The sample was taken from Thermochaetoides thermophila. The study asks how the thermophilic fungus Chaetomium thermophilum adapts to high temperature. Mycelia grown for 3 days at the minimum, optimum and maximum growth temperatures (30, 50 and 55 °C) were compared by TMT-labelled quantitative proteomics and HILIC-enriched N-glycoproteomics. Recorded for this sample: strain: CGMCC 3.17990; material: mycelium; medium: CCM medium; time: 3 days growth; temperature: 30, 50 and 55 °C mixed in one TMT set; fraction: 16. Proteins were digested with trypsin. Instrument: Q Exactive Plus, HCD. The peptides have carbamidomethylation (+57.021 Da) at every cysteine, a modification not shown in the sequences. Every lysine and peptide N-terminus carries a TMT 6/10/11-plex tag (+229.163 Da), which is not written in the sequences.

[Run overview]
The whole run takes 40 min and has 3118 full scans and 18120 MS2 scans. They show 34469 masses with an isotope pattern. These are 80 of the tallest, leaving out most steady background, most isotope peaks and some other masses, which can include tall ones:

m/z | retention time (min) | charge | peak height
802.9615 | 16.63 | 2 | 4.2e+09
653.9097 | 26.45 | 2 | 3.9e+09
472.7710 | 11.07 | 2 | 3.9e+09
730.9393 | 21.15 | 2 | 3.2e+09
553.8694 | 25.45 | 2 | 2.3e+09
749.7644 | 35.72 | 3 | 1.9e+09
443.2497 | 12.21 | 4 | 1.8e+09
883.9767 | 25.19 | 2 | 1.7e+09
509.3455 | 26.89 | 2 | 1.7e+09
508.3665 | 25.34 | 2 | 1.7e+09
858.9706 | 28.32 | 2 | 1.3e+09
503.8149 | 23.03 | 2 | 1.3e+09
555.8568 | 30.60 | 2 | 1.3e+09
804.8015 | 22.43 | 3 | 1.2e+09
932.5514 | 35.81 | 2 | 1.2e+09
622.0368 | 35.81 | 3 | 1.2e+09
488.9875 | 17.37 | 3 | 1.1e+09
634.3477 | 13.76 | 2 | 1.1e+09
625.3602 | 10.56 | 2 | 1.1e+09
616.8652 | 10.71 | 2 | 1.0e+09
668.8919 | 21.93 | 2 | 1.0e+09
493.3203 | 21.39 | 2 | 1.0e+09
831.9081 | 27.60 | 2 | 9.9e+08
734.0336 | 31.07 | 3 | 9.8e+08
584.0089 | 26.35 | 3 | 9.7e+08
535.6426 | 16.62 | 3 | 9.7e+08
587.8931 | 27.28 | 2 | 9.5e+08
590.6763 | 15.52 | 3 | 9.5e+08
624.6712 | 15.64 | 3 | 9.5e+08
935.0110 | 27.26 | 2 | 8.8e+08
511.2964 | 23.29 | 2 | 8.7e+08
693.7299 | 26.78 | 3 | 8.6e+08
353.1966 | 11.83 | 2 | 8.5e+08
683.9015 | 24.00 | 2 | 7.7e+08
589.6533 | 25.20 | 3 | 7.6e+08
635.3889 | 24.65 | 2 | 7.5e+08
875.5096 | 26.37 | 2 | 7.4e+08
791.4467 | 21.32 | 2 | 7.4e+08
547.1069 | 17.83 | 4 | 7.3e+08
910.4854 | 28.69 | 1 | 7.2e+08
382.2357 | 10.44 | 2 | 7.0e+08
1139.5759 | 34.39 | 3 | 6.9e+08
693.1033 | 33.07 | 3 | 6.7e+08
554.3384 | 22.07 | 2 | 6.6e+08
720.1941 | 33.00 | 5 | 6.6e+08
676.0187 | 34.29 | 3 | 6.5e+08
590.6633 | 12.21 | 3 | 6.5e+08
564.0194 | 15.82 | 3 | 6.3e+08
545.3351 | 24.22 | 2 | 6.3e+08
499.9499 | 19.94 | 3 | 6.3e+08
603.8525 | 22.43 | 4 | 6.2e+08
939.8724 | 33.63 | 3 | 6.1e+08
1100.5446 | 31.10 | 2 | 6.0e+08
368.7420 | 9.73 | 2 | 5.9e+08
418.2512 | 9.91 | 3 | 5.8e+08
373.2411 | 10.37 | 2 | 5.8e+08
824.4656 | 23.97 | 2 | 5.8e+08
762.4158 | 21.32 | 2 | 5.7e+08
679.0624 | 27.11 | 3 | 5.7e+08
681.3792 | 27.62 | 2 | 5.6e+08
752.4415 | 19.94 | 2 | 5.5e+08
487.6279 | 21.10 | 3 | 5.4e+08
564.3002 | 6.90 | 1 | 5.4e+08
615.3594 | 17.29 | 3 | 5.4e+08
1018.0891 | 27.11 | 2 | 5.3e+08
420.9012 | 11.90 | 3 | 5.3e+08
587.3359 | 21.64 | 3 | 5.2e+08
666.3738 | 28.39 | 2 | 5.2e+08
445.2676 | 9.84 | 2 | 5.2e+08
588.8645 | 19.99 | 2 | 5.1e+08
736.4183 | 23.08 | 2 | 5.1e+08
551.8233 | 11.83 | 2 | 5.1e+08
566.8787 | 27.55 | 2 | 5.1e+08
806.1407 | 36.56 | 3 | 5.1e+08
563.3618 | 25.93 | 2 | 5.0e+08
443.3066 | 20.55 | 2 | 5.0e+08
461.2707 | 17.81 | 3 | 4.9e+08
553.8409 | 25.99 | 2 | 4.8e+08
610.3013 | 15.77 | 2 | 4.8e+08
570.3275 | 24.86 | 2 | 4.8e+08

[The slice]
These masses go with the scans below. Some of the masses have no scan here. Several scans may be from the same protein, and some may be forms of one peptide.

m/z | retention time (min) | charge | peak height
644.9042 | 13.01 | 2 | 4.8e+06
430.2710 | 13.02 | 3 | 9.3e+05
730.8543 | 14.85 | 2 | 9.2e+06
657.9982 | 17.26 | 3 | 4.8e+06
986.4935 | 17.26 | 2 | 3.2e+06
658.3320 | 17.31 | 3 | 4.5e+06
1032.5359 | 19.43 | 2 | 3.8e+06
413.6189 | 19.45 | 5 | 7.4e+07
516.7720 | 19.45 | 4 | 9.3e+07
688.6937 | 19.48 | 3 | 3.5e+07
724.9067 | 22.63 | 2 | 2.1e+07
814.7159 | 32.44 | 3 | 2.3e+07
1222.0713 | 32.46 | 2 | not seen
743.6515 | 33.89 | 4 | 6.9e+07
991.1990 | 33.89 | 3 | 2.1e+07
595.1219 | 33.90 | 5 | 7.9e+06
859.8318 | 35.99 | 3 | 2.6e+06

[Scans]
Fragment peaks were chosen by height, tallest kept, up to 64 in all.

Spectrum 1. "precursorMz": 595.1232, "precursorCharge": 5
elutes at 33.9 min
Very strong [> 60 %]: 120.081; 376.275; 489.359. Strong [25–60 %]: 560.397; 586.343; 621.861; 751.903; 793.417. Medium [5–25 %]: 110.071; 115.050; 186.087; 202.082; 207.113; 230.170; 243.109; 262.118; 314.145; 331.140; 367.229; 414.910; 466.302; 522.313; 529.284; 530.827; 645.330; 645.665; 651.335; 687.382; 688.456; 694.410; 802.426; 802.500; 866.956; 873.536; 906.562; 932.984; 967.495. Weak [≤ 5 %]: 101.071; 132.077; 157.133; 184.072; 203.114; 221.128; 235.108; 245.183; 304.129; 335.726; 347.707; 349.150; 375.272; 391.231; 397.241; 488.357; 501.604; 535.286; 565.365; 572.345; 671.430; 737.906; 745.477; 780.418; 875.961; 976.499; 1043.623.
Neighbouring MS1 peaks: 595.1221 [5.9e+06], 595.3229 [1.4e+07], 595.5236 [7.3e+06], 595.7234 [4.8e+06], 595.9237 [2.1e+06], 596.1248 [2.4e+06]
Interpreted peaks: {"y1+ +K": 376.275, "y2+ +L": 489.359, "y2++": 245.183, "y3+ +A": 560.397, "y4+ +Q": 688.456, "y5+ +G": 745.477, "y6+ +G": 802.500, "y7+ +A": 873.536, "b1+ +H": 367.229, "b2+ +V": 466.302, "b3+ +V": 565.365, "b4+ +E": 694.410, "b4++": 347.707, "b5++ +V": 397.241, "b6+ +L": 906.562, "b7+ +H": 1043.623, "b7++": 522.313, "b8++ +Q": 586.343, "b8+++": 391.231, "b9++ +A": 621.861, "b9+++": 414.910, "b10++ +M": 687.382, "b11++ +E": 751.903, "b11+++": 501.604, "b12++ +T": 802.426, "b12+++": 535.286, "b13++ +F": 875.961, "b14++ +N": 932.984, "b15++ +S": 976.499, "b15+++": 651.335, "y4-NH3+": 671.430, "b12-H2O++": 793.417, "b13-H2O++": 866.956, "b15-H2O++": 967.495, "int GG": 115.050, "int NS-H2O": 184.072, "int GQ": 186.087, "int NS": 202.082, "int SF-CO": 207.113, "int SF": 235.108, "int GGQ": 243.109, "int FN": 262.118, "int AGGQ": 314.145, "int FNS-H2O": 331.140, "int FNS": 349.150, "Q immonium": 101.071, "H immonium": 110.071, "F immonium": 120.081, "whole tag": 230.170}
Candidate: HVVEVLHQAMETFNSFAGGQALK (confident)
From: PH domain-containing protein (CTHT_0043960, G0S8Z2, Chaetomium thermophilum)

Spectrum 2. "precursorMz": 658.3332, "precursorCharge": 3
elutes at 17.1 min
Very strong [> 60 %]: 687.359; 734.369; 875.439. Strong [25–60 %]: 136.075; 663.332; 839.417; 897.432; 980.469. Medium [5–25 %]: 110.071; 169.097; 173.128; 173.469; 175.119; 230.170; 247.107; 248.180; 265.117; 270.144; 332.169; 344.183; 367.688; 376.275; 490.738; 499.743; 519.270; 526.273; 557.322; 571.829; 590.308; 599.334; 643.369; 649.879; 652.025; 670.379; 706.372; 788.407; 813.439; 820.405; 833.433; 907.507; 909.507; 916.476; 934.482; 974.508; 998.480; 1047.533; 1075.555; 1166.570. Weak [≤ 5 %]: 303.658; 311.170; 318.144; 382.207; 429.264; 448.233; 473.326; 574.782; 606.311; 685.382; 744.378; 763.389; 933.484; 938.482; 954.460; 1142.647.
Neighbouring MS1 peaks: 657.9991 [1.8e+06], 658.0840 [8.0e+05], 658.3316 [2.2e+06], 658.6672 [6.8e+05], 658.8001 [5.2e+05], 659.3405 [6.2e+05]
Interpreted peaks: {"y1+ +R": 175.119, "y4+ +AAM": 448.233, "y5+ +A": 519.270, "y6+ +A": 590.308, "y7+ +P": 687.359, "y7++": 344.183, "y8+ +T": 788.407, "y9+ +S": 875.439, "y10+ +V": 974.508, "y11+ +T": 1075.555, "b4+": 606.311, "b5+ +G": 663.332, "b6+ +A": 734.369, "b7+ +Y": 897.432, "b8+ +T": 998.480, "b5-CH4SO+": 599.334, "b7-CH4SO+": 833.433, "b8-CH4SO+": 934.482, "b8-H2O+": 980.469, "b10-H2O+": 1166.570, "a6+": 706.372, "int PA": 169.097, "int YT-H2O": 247.107, "int YT": 265.117, "int TPA": 270.144, "int PAAA": 311.170, "int PAAAA": 382.207, "Y immonium": 136.075, "whole tag": 230.170}
Candidate: TM[Oxidation]AGGAYTVSTPAAAAMR isolated at M+1 (confident)
From: 60S ribosomal protein L43-like protein (CTHT_0026110, G0S6B0, Chaetomium thermophilum)

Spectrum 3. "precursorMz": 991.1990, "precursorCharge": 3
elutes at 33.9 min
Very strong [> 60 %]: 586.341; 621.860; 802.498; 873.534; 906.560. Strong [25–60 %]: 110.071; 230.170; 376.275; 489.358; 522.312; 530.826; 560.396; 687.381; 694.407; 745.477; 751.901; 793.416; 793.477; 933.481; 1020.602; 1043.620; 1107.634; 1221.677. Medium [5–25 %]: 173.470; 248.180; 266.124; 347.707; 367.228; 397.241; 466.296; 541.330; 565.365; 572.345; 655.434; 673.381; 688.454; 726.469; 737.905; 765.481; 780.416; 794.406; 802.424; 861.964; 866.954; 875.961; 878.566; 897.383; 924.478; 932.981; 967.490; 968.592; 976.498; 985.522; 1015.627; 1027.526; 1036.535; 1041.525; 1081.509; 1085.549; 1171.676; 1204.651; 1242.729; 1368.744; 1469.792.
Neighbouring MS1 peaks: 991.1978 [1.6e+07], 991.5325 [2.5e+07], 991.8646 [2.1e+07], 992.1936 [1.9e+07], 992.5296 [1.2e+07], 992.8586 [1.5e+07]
Same neutral mass as scan 1, in a different charge state and at about the same time. Recurring here: that scan's b15++, y1+, y2+, y3+, y4+, y5+, y6+ and y7+.
Interpreted peaks: {"y1+ +K": 376.275, "y2+ +L": 489.358, "y3+ +A": 560.396, "y4+ +Q": 688.454, "y5+ +G": 745.477, "y6+ +G": 802.498, "y7+ +A": 873.534, "y8+ +F": 1020.602, "y9+ +S": 1107.634, "y10+ +N": 1221.677, "y11+ +F": 1368.744, "y12+ +T": 1469.792, "b1+ +H": 367.228, "b2+ +V": 466.296, "b3+ +V": 565.365, "b4+ +E": 694.407, "b4++": 347.707, "b5+ +V": 793.477, "b5++": 397.241, "b6+ +L": 906.560, "b7+ +H": 1043.620, "b7++": 522.312, "b8+ +Q": 1171.676, "b8++": 586.341, "b9++ +A": 621.860, "b10++ +M": 687.381, "b11++ +E": 751.901, "b12++ +T": 802.424, "b13++ +F": 875.961, "b14++ +N": 932.981, "b15++ +S": 976.498, "b17++ +FA": 1085.549, "y10-NH3+": 1204.651, "b12-H2O++": 793.416, "b13-H2O++": 866.954, "b15-H2O++": 967.490, "b16-NH3++": 1041.525, "a5+": 765.481, "a6+": 878.566, "a7+": 1015.627, "precursor-NH3+++": 985.522, "int HQ": 266.124, "H immonium": 110.071, "whole tag": 230.170, "b14++ 13C": 933.481}
Candidate: HVVEVLHQAMETFNSFAGGQALK (confident)
From: PH domain-containing protein (CTHT_0043960, G0S8Z2, Chaetomium thermophilum)

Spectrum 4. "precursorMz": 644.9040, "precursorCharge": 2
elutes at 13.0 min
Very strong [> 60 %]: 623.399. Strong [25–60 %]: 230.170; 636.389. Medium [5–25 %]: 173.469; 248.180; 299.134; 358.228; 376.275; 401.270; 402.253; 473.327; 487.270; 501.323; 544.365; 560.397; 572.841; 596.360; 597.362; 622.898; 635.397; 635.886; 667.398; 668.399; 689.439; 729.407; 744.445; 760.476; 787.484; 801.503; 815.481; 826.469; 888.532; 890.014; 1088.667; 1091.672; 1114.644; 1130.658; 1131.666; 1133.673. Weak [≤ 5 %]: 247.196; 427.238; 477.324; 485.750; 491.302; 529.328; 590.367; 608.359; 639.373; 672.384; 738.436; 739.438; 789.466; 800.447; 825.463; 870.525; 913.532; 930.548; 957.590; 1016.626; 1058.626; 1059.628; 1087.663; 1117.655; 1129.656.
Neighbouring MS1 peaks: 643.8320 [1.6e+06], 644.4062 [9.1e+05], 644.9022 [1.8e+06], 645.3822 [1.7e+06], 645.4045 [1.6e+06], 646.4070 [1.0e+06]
Interpreted peaks: {"y1+ +K": 376.275, "y2+ +P": 473.327, "y3+ +A": 544.365, "y6+ +SGV": 787.484, "y8+ +AV": 957.590, "b2+ +TA": 402.253, "b3+ +V": 501.323, "b6+ +SGV": 744.445, "b7+ +A": 815.481, "precursor-H2O++": 635.397, "precursor-NH3++": 635.886, "whole tag": 230.170, "precursor-NH3++ 13C": 636.389}
Candidate: TAVSGVAPK isolated at M+1 (confident)
From: RNA exonuclease 4 (CTHT_0039240, G0S3X7, Chaetomium thermophilum)

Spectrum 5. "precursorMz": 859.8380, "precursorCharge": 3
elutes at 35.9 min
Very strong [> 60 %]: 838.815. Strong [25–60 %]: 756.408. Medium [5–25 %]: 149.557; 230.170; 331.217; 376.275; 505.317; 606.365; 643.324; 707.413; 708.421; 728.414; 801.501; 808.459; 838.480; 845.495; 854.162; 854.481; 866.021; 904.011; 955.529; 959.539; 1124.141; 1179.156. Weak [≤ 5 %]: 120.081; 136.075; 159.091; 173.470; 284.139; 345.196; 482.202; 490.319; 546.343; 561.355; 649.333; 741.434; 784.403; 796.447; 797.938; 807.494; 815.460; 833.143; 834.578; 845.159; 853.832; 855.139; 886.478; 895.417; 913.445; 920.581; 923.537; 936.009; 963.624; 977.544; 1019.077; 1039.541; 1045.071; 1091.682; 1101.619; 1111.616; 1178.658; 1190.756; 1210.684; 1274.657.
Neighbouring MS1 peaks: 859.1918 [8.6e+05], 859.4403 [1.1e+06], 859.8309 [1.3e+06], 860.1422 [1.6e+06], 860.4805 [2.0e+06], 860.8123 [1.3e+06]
Interpreted peaks: {"y1+ +K": 376.275, "y3+ +TK": 834.578, "y4+ +E": 963.624, "y5+ +Q": 1091.682, "y5++": 546.343, "y6+ +V": 1190.756, "y10++": 845.495, "y13++ +AEF": 1019.077, "y15++ +PL": 1124.141, "b1+ +T": 331.217, "b5+": 741.434, "b7+ +FA": 959.539, "b9+ +WE": 1274.657, "b15++": 1101.619, "y8-NH3++": 708.421, "precursor-H2O+++": 853.832, "precursor-NH3+++": 854.162, "F immonium": 120.081, "W immonium": 159.091, "whole tag": 230.170}
Candidate: TPLAEFAWELVQETKK (fairly confident)
From: Aminoglycoside phosphotransferase domain-containing protein (CTHT_0003060, G0RZI3, Chaetomium thermophilum)

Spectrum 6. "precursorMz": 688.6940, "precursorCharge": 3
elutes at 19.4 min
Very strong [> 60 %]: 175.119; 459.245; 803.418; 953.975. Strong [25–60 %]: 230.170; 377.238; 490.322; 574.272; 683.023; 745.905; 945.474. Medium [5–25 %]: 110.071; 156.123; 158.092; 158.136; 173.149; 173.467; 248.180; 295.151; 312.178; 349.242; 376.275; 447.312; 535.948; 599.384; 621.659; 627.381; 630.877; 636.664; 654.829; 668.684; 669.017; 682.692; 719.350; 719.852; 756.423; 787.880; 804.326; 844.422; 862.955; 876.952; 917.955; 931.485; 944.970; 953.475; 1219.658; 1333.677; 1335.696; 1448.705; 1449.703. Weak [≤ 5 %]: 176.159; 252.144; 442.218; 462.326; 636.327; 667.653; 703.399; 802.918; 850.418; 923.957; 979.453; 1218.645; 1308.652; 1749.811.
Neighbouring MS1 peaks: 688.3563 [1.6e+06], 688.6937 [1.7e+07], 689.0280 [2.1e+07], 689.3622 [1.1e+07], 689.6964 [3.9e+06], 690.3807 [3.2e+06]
Interpreted peaks: {"y1+ +R": 175.119, "y2+ +H": 312.178, "y3+ +F": 459.245, "y4+ +D": 574.272, "y6+ +DD": 804.326, "y8+ +FK": 1308.652, "y8++": 654.829, "y9++ +E": 719.350, "y10++ +H": 787.880, "y11++ +L": 844.422, "b1+ +F": 377.238, "b2+ +L": 490.322, "b3+ +H": 627.381, "b4+ +E": 756.423, "b6++ +FK": 630.877, "b8++ +DD": 745.905, "b9++ +D": 803.418, "b10++ +F": 876.952, "b11++ +H": 945.474, "y1-NH3+": 158.092, "y2-NH3+": 295.151, "y3-NH3+": 442.218, "a1+": 349.242, "a2+": 462.326, "a3+": 599.384, "precursor-H2O+++": 682.692, "precursor-NH3+++": 683.023, "H immonium": 110.071, "whole tag": 230.170, "y9++ 13C": 719.852}
Candidate: FLHEFKDDDFHR (confident)
From: PH domain-containing protein (CTHT_0043960, G0S8Z2, Chaetomium thermophilum)

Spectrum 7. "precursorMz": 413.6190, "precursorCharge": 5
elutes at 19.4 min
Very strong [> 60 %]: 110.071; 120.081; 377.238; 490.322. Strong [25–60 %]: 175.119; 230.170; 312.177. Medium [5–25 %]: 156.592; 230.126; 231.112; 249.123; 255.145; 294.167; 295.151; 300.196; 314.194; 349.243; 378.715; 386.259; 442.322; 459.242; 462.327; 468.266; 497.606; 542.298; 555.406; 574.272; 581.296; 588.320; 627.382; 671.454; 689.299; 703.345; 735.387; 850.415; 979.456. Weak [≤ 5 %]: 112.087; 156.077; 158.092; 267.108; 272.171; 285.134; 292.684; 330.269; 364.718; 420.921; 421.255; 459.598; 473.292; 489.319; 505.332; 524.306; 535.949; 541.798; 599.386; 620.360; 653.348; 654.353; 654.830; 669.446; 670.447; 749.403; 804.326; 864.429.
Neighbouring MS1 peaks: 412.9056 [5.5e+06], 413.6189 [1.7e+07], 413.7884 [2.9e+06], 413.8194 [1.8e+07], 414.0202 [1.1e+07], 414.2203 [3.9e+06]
The same neutral mass as scan 6, at another charge and at about the same time. Recurring here: scan 6's b2+, b3+, y1+, y2+, y3+, y4+, y6+ and y8++.
Interpreted peaks: {"y1+ +R": 175.119, "y2+ +H": 312.177, "y2++": 156.592, "y3+ +F": 459.242, "y3++": 230.126, "y4+ +D": 574.272, "y5+ +D": 689.299, "y6+ +D": 804.326, "y7++ +K": 581.296, "y8++ +F": 654.830, "b1+ +F": 377.238, "b2+ +L": 490.322, "b3+ +H": 627.382, "b3++": 314.194, "b4++ +E": 378.715, "b6+++ +FK": 420.921, "b8+++ +DD": 497.606, "b9+++ +D": 535.949, "y1-NH3+": 158.092, "y2-H2O+": 294.167, "y2-NH3+": 295.151, "a1+": 349.243, "a2+": 462.327, "a3+": 599.386, "int HE": 267.108, "int FH": 285.134, "int KD": 473.292, "int FK": 505.332, "int KDD": 588.320, "int FKD": 620.360, "int KDDD": 703.345, "int FKDD": 735.387, "int EFKD": 749.403, "H immonium": 110.071, "R-NH3 immonium": 112.087, "F immonium": 120.081, "whole tag": 230.170, "b6+++ 13C": 421.255}
Candidate: FLHEFKDDDFHR (confident)
From: PH domain-containing protein (CTHT_0043960, G0S8Z2, Chaetomium thermophilum)

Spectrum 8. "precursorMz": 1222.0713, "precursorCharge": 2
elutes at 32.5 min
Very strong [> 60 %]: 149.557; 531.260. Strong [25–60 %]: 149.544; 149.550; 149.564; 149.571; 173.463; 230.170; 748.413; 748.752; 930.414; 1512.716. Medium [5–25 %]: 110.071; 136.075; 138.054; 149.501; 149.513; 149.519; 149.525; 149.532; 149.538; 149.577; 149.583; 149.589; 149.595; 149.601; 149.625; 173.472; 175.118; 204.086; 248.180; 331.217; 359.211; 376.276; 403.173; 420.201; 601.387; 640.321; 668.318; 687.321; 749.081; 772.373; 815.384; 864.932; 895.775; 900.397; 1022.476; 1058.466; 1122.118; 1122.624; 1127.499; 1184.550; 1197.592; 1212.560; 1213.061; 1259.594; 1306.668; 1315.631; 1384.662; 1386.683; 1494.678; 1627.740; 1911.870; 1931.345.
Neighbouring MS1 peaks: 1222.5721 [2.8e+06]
Interpreted peaks: {"y1+ +R": 175.118, "y3+ +NM": 420.201, "y7+": 900.397, "y11+": 1184.550, "y13+ +SL": 1384.662, "y14+ +Q": 1512.716, "y15+ +D": 1627.740, "y17+ +HF": 1911.870, "b1+ +E": 359.211, "b3+ +GD": 531.260, "b4+ +H": 668.318, "b5+ +F": 815.384, "b6+ +D": 930.414, "b7+ +Q": 1058.466, "y3-NH3+": 403.173, "y12-H2O++": 640.321, "b8-H2O+": 1127.499, "a1+": 331.217, "precursor-H2O++": 1212.560, "precursor-NH3++": 1213.061, "H immonium": 110.071, "whole tag": 230.170}
Candidate: EGDHFDQSLGGVAGFFENMR isolated at M+1 (confident)
From: PH domain-containing protein (CTHT_0043960, G0S8Z2, Chaetomium thermophilum)

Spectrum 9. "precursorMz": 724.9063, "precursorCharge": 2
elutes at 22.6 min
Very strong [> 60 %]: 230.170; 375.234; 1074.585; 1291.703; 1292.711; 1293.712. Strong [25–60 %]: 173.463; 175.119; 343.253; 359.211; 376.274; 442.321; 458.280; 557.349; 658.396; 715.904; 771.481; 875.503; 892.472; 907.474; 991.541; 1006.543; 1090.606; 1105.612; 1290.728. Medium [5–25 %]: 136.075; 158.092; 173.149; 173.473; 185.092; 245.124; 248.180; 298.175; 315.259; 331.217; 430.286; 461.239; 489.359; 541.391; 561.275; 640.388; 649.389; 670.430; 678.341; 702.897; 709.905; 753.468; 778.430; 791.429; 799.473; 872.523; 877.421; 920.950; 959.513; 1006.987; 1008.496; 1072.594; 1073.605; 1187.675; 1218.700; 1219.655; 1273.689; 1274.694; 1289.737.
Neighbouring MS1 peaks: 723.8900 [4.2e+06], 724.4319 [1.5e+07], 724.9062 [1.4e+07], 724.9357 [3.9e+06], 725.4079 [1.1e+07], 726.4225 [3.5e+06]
Interpreted peaks: {"y1+ +R": 175.119, "y3+ +LS": 375.234, "y6+ +TSD": 678.341, "y7+ +L": 791.429, "y8+ +T": 892.472, "y9+ +V": 991.541, "y10+ +V": 1090.606, "b1+ +E": 359.211, "b2+ +V": 458.280, "b3+ +V": 557.349, "b4+ +T": 658.396, "b5+ +L": 771.481, "b6+ +T": 872.523, "b8+ +SD": 1074.585, "b9+ +L": 1187.675, "b10+ +S": 1274.694, "y1-NH3+": 158.092, "y2-NH3+": 245.124, "y10-H2O+": 1072.594, "b4-H2O+": 640.388, "b5-H2O+": 753.468, "a1+": 331.217, "a2+": 430.286, "precursor-H2O++": 715.904, "whole tag": 230.170, "y10-H2O+ 13C": 1073.605}
Candidate: EVVTLTSDLSR (fairly confident)
From: Uncharacterized protein (CTHT_0014990, G0S1V7, Chaetomium thermophilum)
Probably co-isolated: IVVEECLK [z=2] - y1+ 376.274, b2+ 442.321, y2+ 489.359, b3+ 541.391, y3+ 649.389, b4+ 670.430, y4+ 778.430, b5+ 799.473, y5+ 907.474, y6+ 1006.543, y7+ 1105.612

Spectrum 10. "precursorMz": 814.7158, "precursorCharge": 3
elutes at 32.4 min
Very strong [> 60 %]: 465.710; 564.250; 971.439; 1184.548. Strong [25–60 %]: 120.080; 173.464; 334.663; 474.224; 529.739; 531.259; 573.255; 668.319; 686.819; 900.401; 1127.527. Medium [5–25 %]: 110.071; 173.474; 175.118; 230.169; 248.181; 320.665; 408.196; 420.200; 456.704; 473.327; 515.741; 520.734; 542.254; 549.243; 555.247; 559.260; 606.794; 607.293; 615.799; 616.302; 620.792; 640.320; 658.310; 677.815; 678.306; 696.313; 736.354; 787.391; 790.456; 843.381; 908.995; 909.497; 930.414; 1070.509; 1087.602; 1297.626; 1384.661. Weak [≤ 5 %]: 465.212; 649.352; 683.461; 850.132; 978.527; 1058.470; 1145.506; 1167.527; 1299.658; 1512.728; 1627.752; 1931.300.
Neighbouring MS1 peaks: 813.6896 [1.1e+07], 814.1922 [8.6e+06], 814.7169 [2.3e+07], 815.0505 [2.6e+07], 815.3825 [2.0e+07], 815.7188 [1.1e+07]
Interpreted peaks: {"y1+ +R": 175.118, "y3+ +NM": 420.200, "y4+ +E": 549.243, "y5+ +F": 696.313, "y6+ +F": 843.381, "y7+ +G": 900.401, "y8+ +A": 971.439, "y9+ +V": 1070.509, "y10+ +G": 1127.527, "y11+ +G": 1184.548, "y12+ +L": 1297.626, "y13+ +S": 1384.661, "y14+ +Q": 1512.728, "y15+ +D": 1627.752, "b3+ +EGD": 531.259, "b4+ +H": 668.319, "b4++": 334.663, "b5++ +F": 408.196, "b6+ +D": 930.414, "b6++": 465.710, "b7+ +Q": 1058.470, "b7++": 529.739, "b8+ +S": 1145.506, "b8++": 573.255, "b10++ +LG": 658.310, "b11++ +G": 686.819, "b12++ +V": 736.354, "y5-H2O+": 678.306, "y11-NH3+": 1167.527, "y12-H2O++": 640.320, "b6-H2O++": 456.704, "b7-H2O++": 520.734, "b8-H2O++": 564.250, "b9-H2O++": 620.792, "b11-H2O++": 677.815, "H immonium": 110.071, "F immonium": 120.080, "whole tag": 230.169}
Candidate: EGDHFDQSLGGVAGFFENMR (confident)
From: PH domain-containing protein (CTHT_0043960, G0S8Z2, Chaetomium thermophilum)

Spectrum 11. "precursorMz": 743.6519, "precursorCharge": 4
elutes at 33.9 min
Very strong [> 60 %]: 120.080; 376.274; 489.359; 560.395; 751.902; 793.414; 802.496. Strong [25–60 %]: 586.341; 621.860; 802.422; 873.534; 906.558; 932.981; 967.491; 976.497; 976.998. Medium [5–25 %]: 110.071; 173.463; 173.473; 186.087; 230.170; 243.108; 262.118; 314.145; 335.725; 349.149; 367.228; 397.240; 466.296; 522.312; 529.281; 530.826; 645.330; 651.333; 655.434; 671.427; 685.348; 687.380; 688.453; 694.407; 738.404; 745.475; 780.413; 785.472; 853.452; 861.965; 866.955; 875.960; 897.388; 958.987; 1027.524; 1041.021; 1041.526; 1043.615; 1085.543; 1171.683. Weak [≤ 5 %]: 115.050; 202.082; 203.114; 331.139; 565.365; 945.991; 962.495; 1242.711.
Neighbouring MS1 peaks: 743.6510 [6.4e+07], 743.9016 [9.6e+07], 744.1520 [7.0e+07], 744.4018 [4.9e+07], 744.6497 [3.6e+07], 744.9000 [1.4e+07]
Same neutral mass as scan 1, in a different charge state and at about the same time. Recurring here: scan 1's b15+++, y1+, y2+, y3+, y4+, y5+, y6+ and y7+.
Interpreted peaks: {"y1+ +K": 376.274, "y2+ +L": 489.359, "y3+ +A": 560.395, "y4+ +Q": 688.453, "y5+ +G": 745.475, "y6+ +G": 802.496, "y7+ +A": 873.534, "b1+ +H": 367.228, "b2+ +V": 466.296, "b3+ +V": 565.365, "b4+ +E": 694.407, "b5++ +V": 397.240, "b6+ +L": 906.558, "b7+ +H": 1043.615, "b7++": 522.312, "b8+ +Q": 1171.683, "b8++": 586.341, "b9+ +A": 1242.711, "b9++": 621.860, "b10++ +M": 687.380, "b11++ +E": 751.902, "b12++ +T": 802.422, "b13++ +F": 875.960, "b14++ +N": 932.981, "b15++ +S": 976.497, "b15+++": 651.333, "b17++ +FA": 1085.543, "y4-NH3+": 671.427, "y6-NH3+": 785.472, "b12-H2O++": 793.414, "b13-H2O++": 866.955, "b15-H2O++": 967.491, "b16-H2O++": 1041.021, "b16-NH3++": 1041.526, "int GG": 115.050, "int GQ": 186.087, "int NS": 202.082, "int GGQ": 243.108, "int FN": 262.118, "int AGGQ": 314.145, "int FNS-H2O": 331.139, "int FNS": 349.149, "H immonium": 110.071, "F immonium": 120.080, "whole tag": 230.170, "b15++ 13C": 976.998}
Candidate: HVVEVLHQAMETFNSFAGGQALK (confident)
From: PH domain-containing protein (CTHT_0043960, G0S8Z2, Chaetomium thermophilum)

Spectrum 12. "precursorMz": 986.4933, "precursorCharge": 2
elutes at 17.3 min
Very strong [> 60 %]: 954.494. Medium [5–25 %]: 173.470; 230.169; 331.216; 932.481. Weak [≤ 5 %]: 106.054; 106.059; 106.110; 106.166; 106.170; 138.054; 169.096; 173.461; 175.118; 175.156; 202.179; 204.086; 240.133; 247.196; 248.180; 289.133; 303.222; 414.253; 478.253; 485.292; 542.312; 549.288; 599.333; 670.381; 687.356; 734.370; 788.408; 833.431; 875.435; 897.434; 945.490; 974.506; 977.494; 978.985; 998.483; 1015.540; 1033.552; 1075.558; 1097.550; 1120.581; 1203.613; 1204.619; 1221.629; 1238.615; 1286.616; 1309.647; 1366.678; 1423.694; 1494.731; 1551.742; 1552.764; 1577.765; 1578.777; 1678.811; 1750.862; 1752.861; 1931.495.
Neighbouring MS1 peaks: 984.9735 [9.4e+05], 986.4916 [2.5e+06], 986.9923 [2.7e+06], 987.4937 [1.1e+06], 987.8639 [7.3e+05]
Interpreted peaks: {"y1+ +R": 175.118, "y7+": 687.356, "y8+ +T": 788.408, "y9+ +S": 875.435, "y10+ +V": 974.506, "y11+ +T": 1075.558, "y12+ +Y": 1238.615, "y13+ +A": 1309.647, "y14+ +G": 1366.678, "y15+ +G": 1423.694, "y16+ +A": 1494.731, "b1+ +T": 331.216, "b2+ +M[Oxidation]": 478.253, "b3+ +A": 549.288, "b6+ +GGA": 734.370, "b7+ +Y": 897.434, "b8+ +T": 998.483, "b9+ +V": 1097.550, "y2-NH3+": 289.133, "b2-CH4SO+": 414.253, "b3-CH4SO+": 485.292, "b4-CH4SO+": 542.312, "b5-CH4SO+": 599.333, "b7-CH4SO+": 833.431, "b9-CH4SO+": 1033.552, "b10-CH4SO+": 1120.581, "b11-CH4SO+": 1221.629, "b15-H2O+": 1577.765, "a1+": 303.222, "precursor-CH4SO++": 954.494, "precursor-H2O++": 977.494, "int PAA": 240.133, "whole tag": 230.169, "b15-H2O+ 13C": 1578.777}
Candidate: TM[Oxidation]AGGAYTVSTPAAAAMR (confident)
From: 60S ribosomal protein L43-like protein (CTHT_0026110, G0S6B0, Chaetomium thermophilum)

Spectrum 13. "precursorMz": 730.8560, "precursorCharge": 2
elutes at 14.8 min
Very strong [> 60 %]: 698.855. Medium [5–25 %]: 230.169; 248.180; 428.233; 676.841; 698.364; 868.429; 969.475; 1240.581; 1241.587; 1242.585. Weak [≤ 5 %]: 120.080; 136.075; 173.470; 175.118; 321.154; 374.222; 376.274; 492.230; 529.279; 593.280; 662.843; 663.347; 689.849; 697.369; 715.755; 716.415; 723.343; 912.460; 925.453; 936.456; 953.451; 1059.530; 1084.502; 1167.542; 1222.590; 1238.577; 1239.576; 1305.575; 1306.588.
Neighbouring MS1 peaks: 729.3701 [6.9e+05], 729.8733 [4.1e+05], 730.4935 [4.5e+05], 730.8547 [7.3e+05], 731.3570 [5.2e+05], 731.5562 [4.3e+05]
Interpreted peaks: {"y1+ +R": 175.118, "y7+": 868.429, "y8+ +T": 969.475, "y9+ +D": 1084.502, "b2+ +M[Oxidation]D": 492.230, "b3+ +T": 593.280, "y2-NH3+": 321.154, "b2-CH4SO+": 428.233, "b3-CH4SO+": 529.279, "b7-CH4SO+": 912.460, "b8-CH4SO+": 1059.530, "b9-CH4SO+": 1222.590, "precursor-CH4SO++": 698.855, "F immonium": 120.080, "Y immonium": 136.075, "whole tag": 230.169}
Candidate: M[Oxidation]DTPQGTFYR (fairly confident)
From: Uncharacterized protein (CTHT_0014990, G0S1V7, Chaetomium thermophilum)

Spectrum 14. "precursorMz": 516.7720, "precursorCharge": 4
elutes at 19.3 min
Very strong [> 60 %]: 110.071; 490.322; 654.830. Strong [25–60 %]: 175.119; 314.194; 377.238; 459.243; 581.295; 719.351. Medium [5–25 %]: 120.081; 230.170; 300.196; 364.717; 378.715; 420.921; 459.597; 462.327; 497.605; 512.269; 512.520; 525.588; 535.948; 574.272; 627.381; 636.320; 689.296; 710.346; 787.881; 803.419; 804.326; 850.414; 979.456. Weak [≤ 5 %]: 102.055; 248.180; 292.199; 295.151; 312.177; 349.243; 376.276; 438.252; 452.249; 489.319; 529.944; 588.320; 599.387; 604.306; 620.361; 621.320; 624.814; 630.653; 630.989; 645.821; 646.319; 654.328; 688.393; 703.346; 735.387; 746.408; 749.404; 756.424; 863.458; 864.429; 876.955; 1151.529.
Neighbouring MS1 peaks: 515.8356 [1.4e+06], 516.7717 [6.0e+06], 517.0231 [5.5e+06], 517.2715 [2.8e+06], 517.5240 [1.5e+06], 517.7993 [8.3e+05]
Same neutral mass as scan 7, in a different charge state and at about the same time. The peaks in common include scan 7's y1+, y2+, y3+, y4+, y5+, y6+, y7++ and y8++.
Interpreted peaks: {"y1+ +R": 175.119, "y2+ +H": 312.177, "y3+ +F": 459.243, "y4+ +D": 574.272, "y5+ +D": 689.296, "y6+ +D": 804.326, "y7++ +K": 581.295, "y8++ +F": 654.830, "y9++ +E": 719.351, "y10++ +H": 787.881, "y10+++": 525.588, "b1+ +F": 377.238, "b2+ +L": 490.322, "b3+ +H": 627.381, "b3++": 314.194, "b4+ +E": 756.424, "b4++": 378.715, "b5++ +F": 452.249, "b6+++ +K": 420.921, "b7++ +D": 688.393, "b8+++ +D": 497.605, "b9++ +D": 803.419, "b9+++": 535.948, "b10++ +F": 876.955, "b11+++ +H": 630.653, "y2-NH3+": 295.151, "y8-H2O++": 645.821, "y8-NH3++": 646.319, "y9-H2O++": 710.346, "a1+": 349.243, "a2+": 462.327, "a3+": 599.387, "precursor-H2O++++": 512.269, "precursor-NH3++++": 512.520, "int KDD": 588.320, "int FKD": 620.361, "int KDDD": 703.346, "int FKDD": 735.387, "int EFKD": 749.404, "E immonium": 102.055, "H immonium": 110.071, "F immonium": 120.081, "whole tag": 230.170, "b11+++ 13C": 630.989}
Candidate: FLHEFKDDDFHR (confident)
From: PH domain-containing protein (CTHT_0043960, G0S8Z2, Chaetomium thermophilum)

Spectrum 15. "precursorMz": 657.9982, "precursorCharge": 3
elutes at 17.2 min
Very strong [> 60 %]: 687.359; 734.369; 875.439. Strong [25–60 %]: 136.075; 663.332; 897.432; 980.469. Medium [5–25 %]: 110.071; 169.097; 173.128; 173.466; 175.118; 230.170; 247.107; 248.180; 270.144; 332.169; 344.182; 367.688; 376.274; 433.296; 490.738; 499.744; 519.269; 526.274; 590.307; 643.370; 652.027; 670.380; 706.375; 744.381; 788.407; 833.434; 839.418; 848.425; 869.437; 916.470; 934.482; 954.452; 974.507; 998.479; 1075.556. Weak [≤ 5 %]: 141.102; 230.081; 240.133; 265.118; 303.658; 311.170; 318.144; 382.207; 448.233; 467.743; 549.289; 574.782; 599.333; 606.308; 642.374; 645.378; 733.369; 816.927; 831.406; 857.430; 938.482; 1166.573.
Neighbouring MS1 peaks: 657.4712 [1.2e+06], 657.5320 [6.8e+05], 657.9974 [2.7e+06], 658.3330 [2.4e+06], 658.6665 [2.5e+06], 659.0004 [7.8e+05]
Same neutral mass as scan 12, in a different charge state and at about the same time. Recurring here: scan 12's b7+, b8+, y1+, y7+, y8+, y9+, y10+ and y11+.
Interpreted peaks: {"y1+ +R": 175.118, "y4+ +AAM": 448.233, "y5+ +A": 519.269, "y6+ +A": 590.307, "y7+ +P": 687.359, "y7++": 344.182, "y8+ +T": 788.407, "y9+ +S": 875.439, "y10+ +V": 974.507, "y11+ +T": 1075.556, "b3+ +TM[Oxidation]A": 549.289, "b4+ +G": 606.308, "b5+ +G": 663.332, "b6+ +A": 734.369, "b7+ +Y": 897.432, "b8+ +T": 998.479, "y9-H2O+": 857.430, "b5-CH4SO+": 599.333, "b7-CH4SO+": 833.434, "b8-CH4SO+": 934.482, "b8-H2O+": 980.469, "b10-H2O+": 1166.573, "a6+": 706.375, "a7+": 869.437, "int PA-CO": 141.102, "int PA": 169.097, "int PAA": 240.133, "int YT-H2O": 247.107, "int YT": 265.118, "int TPA": 270.144, "int PAAA": 311.170, "int PAAAA": 382.207, "Y immonium": 136.075, "whole tag": 230.170}
Candidate: TM[Oxidation]AGGAYTVSTPAAAAMR (confident)
From: 60S ribosomal protein L43-like protein (CTHT_0026110, G0S6B0, Chaetomium thermophilum)

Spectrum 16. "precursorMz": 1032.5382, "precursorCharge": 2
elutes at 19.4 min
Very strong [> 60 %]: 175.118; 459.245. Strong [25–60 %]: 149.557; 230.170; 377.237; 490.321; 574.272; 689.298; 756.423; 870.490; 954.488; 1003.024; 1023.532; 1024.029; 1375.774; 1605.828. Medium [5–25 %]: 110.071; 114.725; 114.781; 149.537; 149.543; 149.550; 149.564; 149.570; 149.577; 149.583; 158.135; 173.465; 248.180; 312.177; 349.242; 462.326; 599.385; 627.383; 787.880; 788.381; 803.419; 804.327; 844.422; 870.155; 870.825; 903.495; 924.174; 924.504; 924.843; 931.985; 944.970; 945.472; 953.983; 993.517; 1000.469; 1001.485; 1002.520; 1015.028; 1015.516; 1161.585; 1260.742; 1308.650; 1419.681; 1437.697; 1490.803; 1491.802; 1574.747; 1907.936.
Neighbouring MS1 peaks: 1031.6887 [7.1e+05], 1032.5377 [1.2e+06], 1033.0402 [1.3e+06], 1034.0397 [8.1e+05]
Same neutral mass as scan 6, in a different charge state and at about the same time. The peaks in common include that scan's y1+, y2+, y3+, y4+, y6+, y8+, y10++ and y11++.
Interpreted peaks: {"y1+ +R": 175.118, "y2+ +H": 312.177, "y3+ +F": 459.245, "y4+ +D": 574.272, "y5+ +D": 689.298, "y6+ +D": 804.327, "y7+ +K": 1161.585, "y8+ +F": 1308.650, "y9+ +E": 1437.697, "y10+ +H": 1574.747, "y10++": 787.880, "y11++ +L": 844.422, "b1+ +F": 377.237, "b2+ +L": 490.321, "b3+ +H": 627.383, "b4+ +E": 756.423, "b5+ +F": 903.495, "b6+ +K": 1260.742, "b7+ +D": 1375.774, "b8+ +D": 1490.803, "b9+ +D": 1605.828, "b9++": 803.419, "b11++ +FH": 945.472, "y9-H2O+": 1419.681, "a1+": 349.242, "a2+": 462.326, "a3+": 599.385, "precursor-H2O++": 1023.532, "precursor-NH3++": 1024.029, "H immonium": 110.071, "whole tag": 230.170, "y10++ 13C": 788.381, "b8+ 13C": 1491.802}
Candidate: FLHEFKDDDFHR (confident)
From: PH domain-containing protein (CTHT_0043960, G0S8Z2, Chaetomium thermophilum)

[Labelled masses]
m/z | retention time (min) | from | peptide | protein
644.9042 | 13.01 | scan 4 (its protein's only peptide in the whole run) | TAVSGVAPK isolated at M+1 | RNA exonuclease 4 (G0S3X7) (rests on one peptide)
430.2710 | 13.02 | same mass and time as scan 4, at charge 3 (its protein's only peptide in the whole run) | TAVSGVAPK isolated at M+1 | RNA exonuclease 4 (G0S3X7) (rests on one peptide)
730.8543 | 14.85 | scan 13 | M[Oxidation]DTPQGTFYR | Uncharacterized protein (G0S1V7)
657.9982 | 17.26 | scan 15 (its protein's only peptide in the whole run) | TM[Oxidation]AGGAYTVSTPAAAAMR | 60S ribosomal protein L43-like protein (G0S6B0) (rests on one peptide)
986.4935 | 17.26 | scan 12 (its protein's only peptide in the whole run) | TM[Oxidation]AGGAYTVSTPAAAAMR | 60S ribosomal protein L43-like protein (G0S6B0) (rests on one peptide)
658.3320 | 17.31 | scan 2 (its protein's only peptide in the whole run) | TM[Oxidation]AGGAYTVSTPAAAAMR isolated at M+1 | 60S ribosomal protein L43-like protein (G0S6B0) (rests on one peptide)
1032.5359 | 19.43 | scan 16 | FLHEFKDDDFHR | PH domain-containing protein (G0S8Z2)
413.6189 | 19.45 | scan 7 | FLHEFKDDDFHR | PH domain-containing protein (G0S8Z2)
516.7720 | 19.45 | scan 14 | FLHEFKDDDFHR | PH domain-containing protein (G0S8Z2)
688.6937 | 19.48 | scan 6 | FLHEFKDDDFHR | PH domain-containing protein (G0S8Z2)
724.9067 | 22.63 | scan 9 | EVVTLTSDLSR | Uncharacterized protein (G0S1V7)
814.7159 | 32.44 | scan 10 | EGDHFDQSLGGVAGFFENMR | PH domain-containing protein (G0S8Z2)
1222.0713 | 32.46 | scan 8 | EGDHFDQSLGGVAGFFENMR isolated at M+1 | PH domain-containing protein (G0S8Z2)
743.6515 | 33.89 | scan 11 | HVVEVLHQAMETFNSFAGGQALK | PH domain-containing protein (G0S8Z2)
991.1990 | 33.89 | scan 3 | HVVEVLHQAMETFNSFAGGQALK | PH domain-containing protein (G0S8Z2)
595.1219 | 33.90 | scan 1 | HVVEVLHQAMETFNSFAGGQALK | PH domain-containing protein (G0S8Z2)
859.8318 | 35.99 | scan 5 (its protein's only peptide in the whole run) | TPLAEFAWELVQETKK | Aminoglycoside phosphotransferase domain-containing protein (G0RZI3) (rests on one peptide)

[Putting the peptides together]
- Scans 1, 3, 6, 7, 8, 10, 11, 14 and 16: 3 peptides of PH domain-containing protein (CTHT_0043960, G0S8Z2, Chaetomium thermophilum). These scans cover residues 145-164, 286-308 and 395-406 of its 550 residues.
- Scans 9 and 13: 2 peptides of Uncharacterized protein (CTHT_0014990, G0S1V7, Chaetomium thermophilum). These scans cover residues 711-721 and 731-740 of its 773 residues.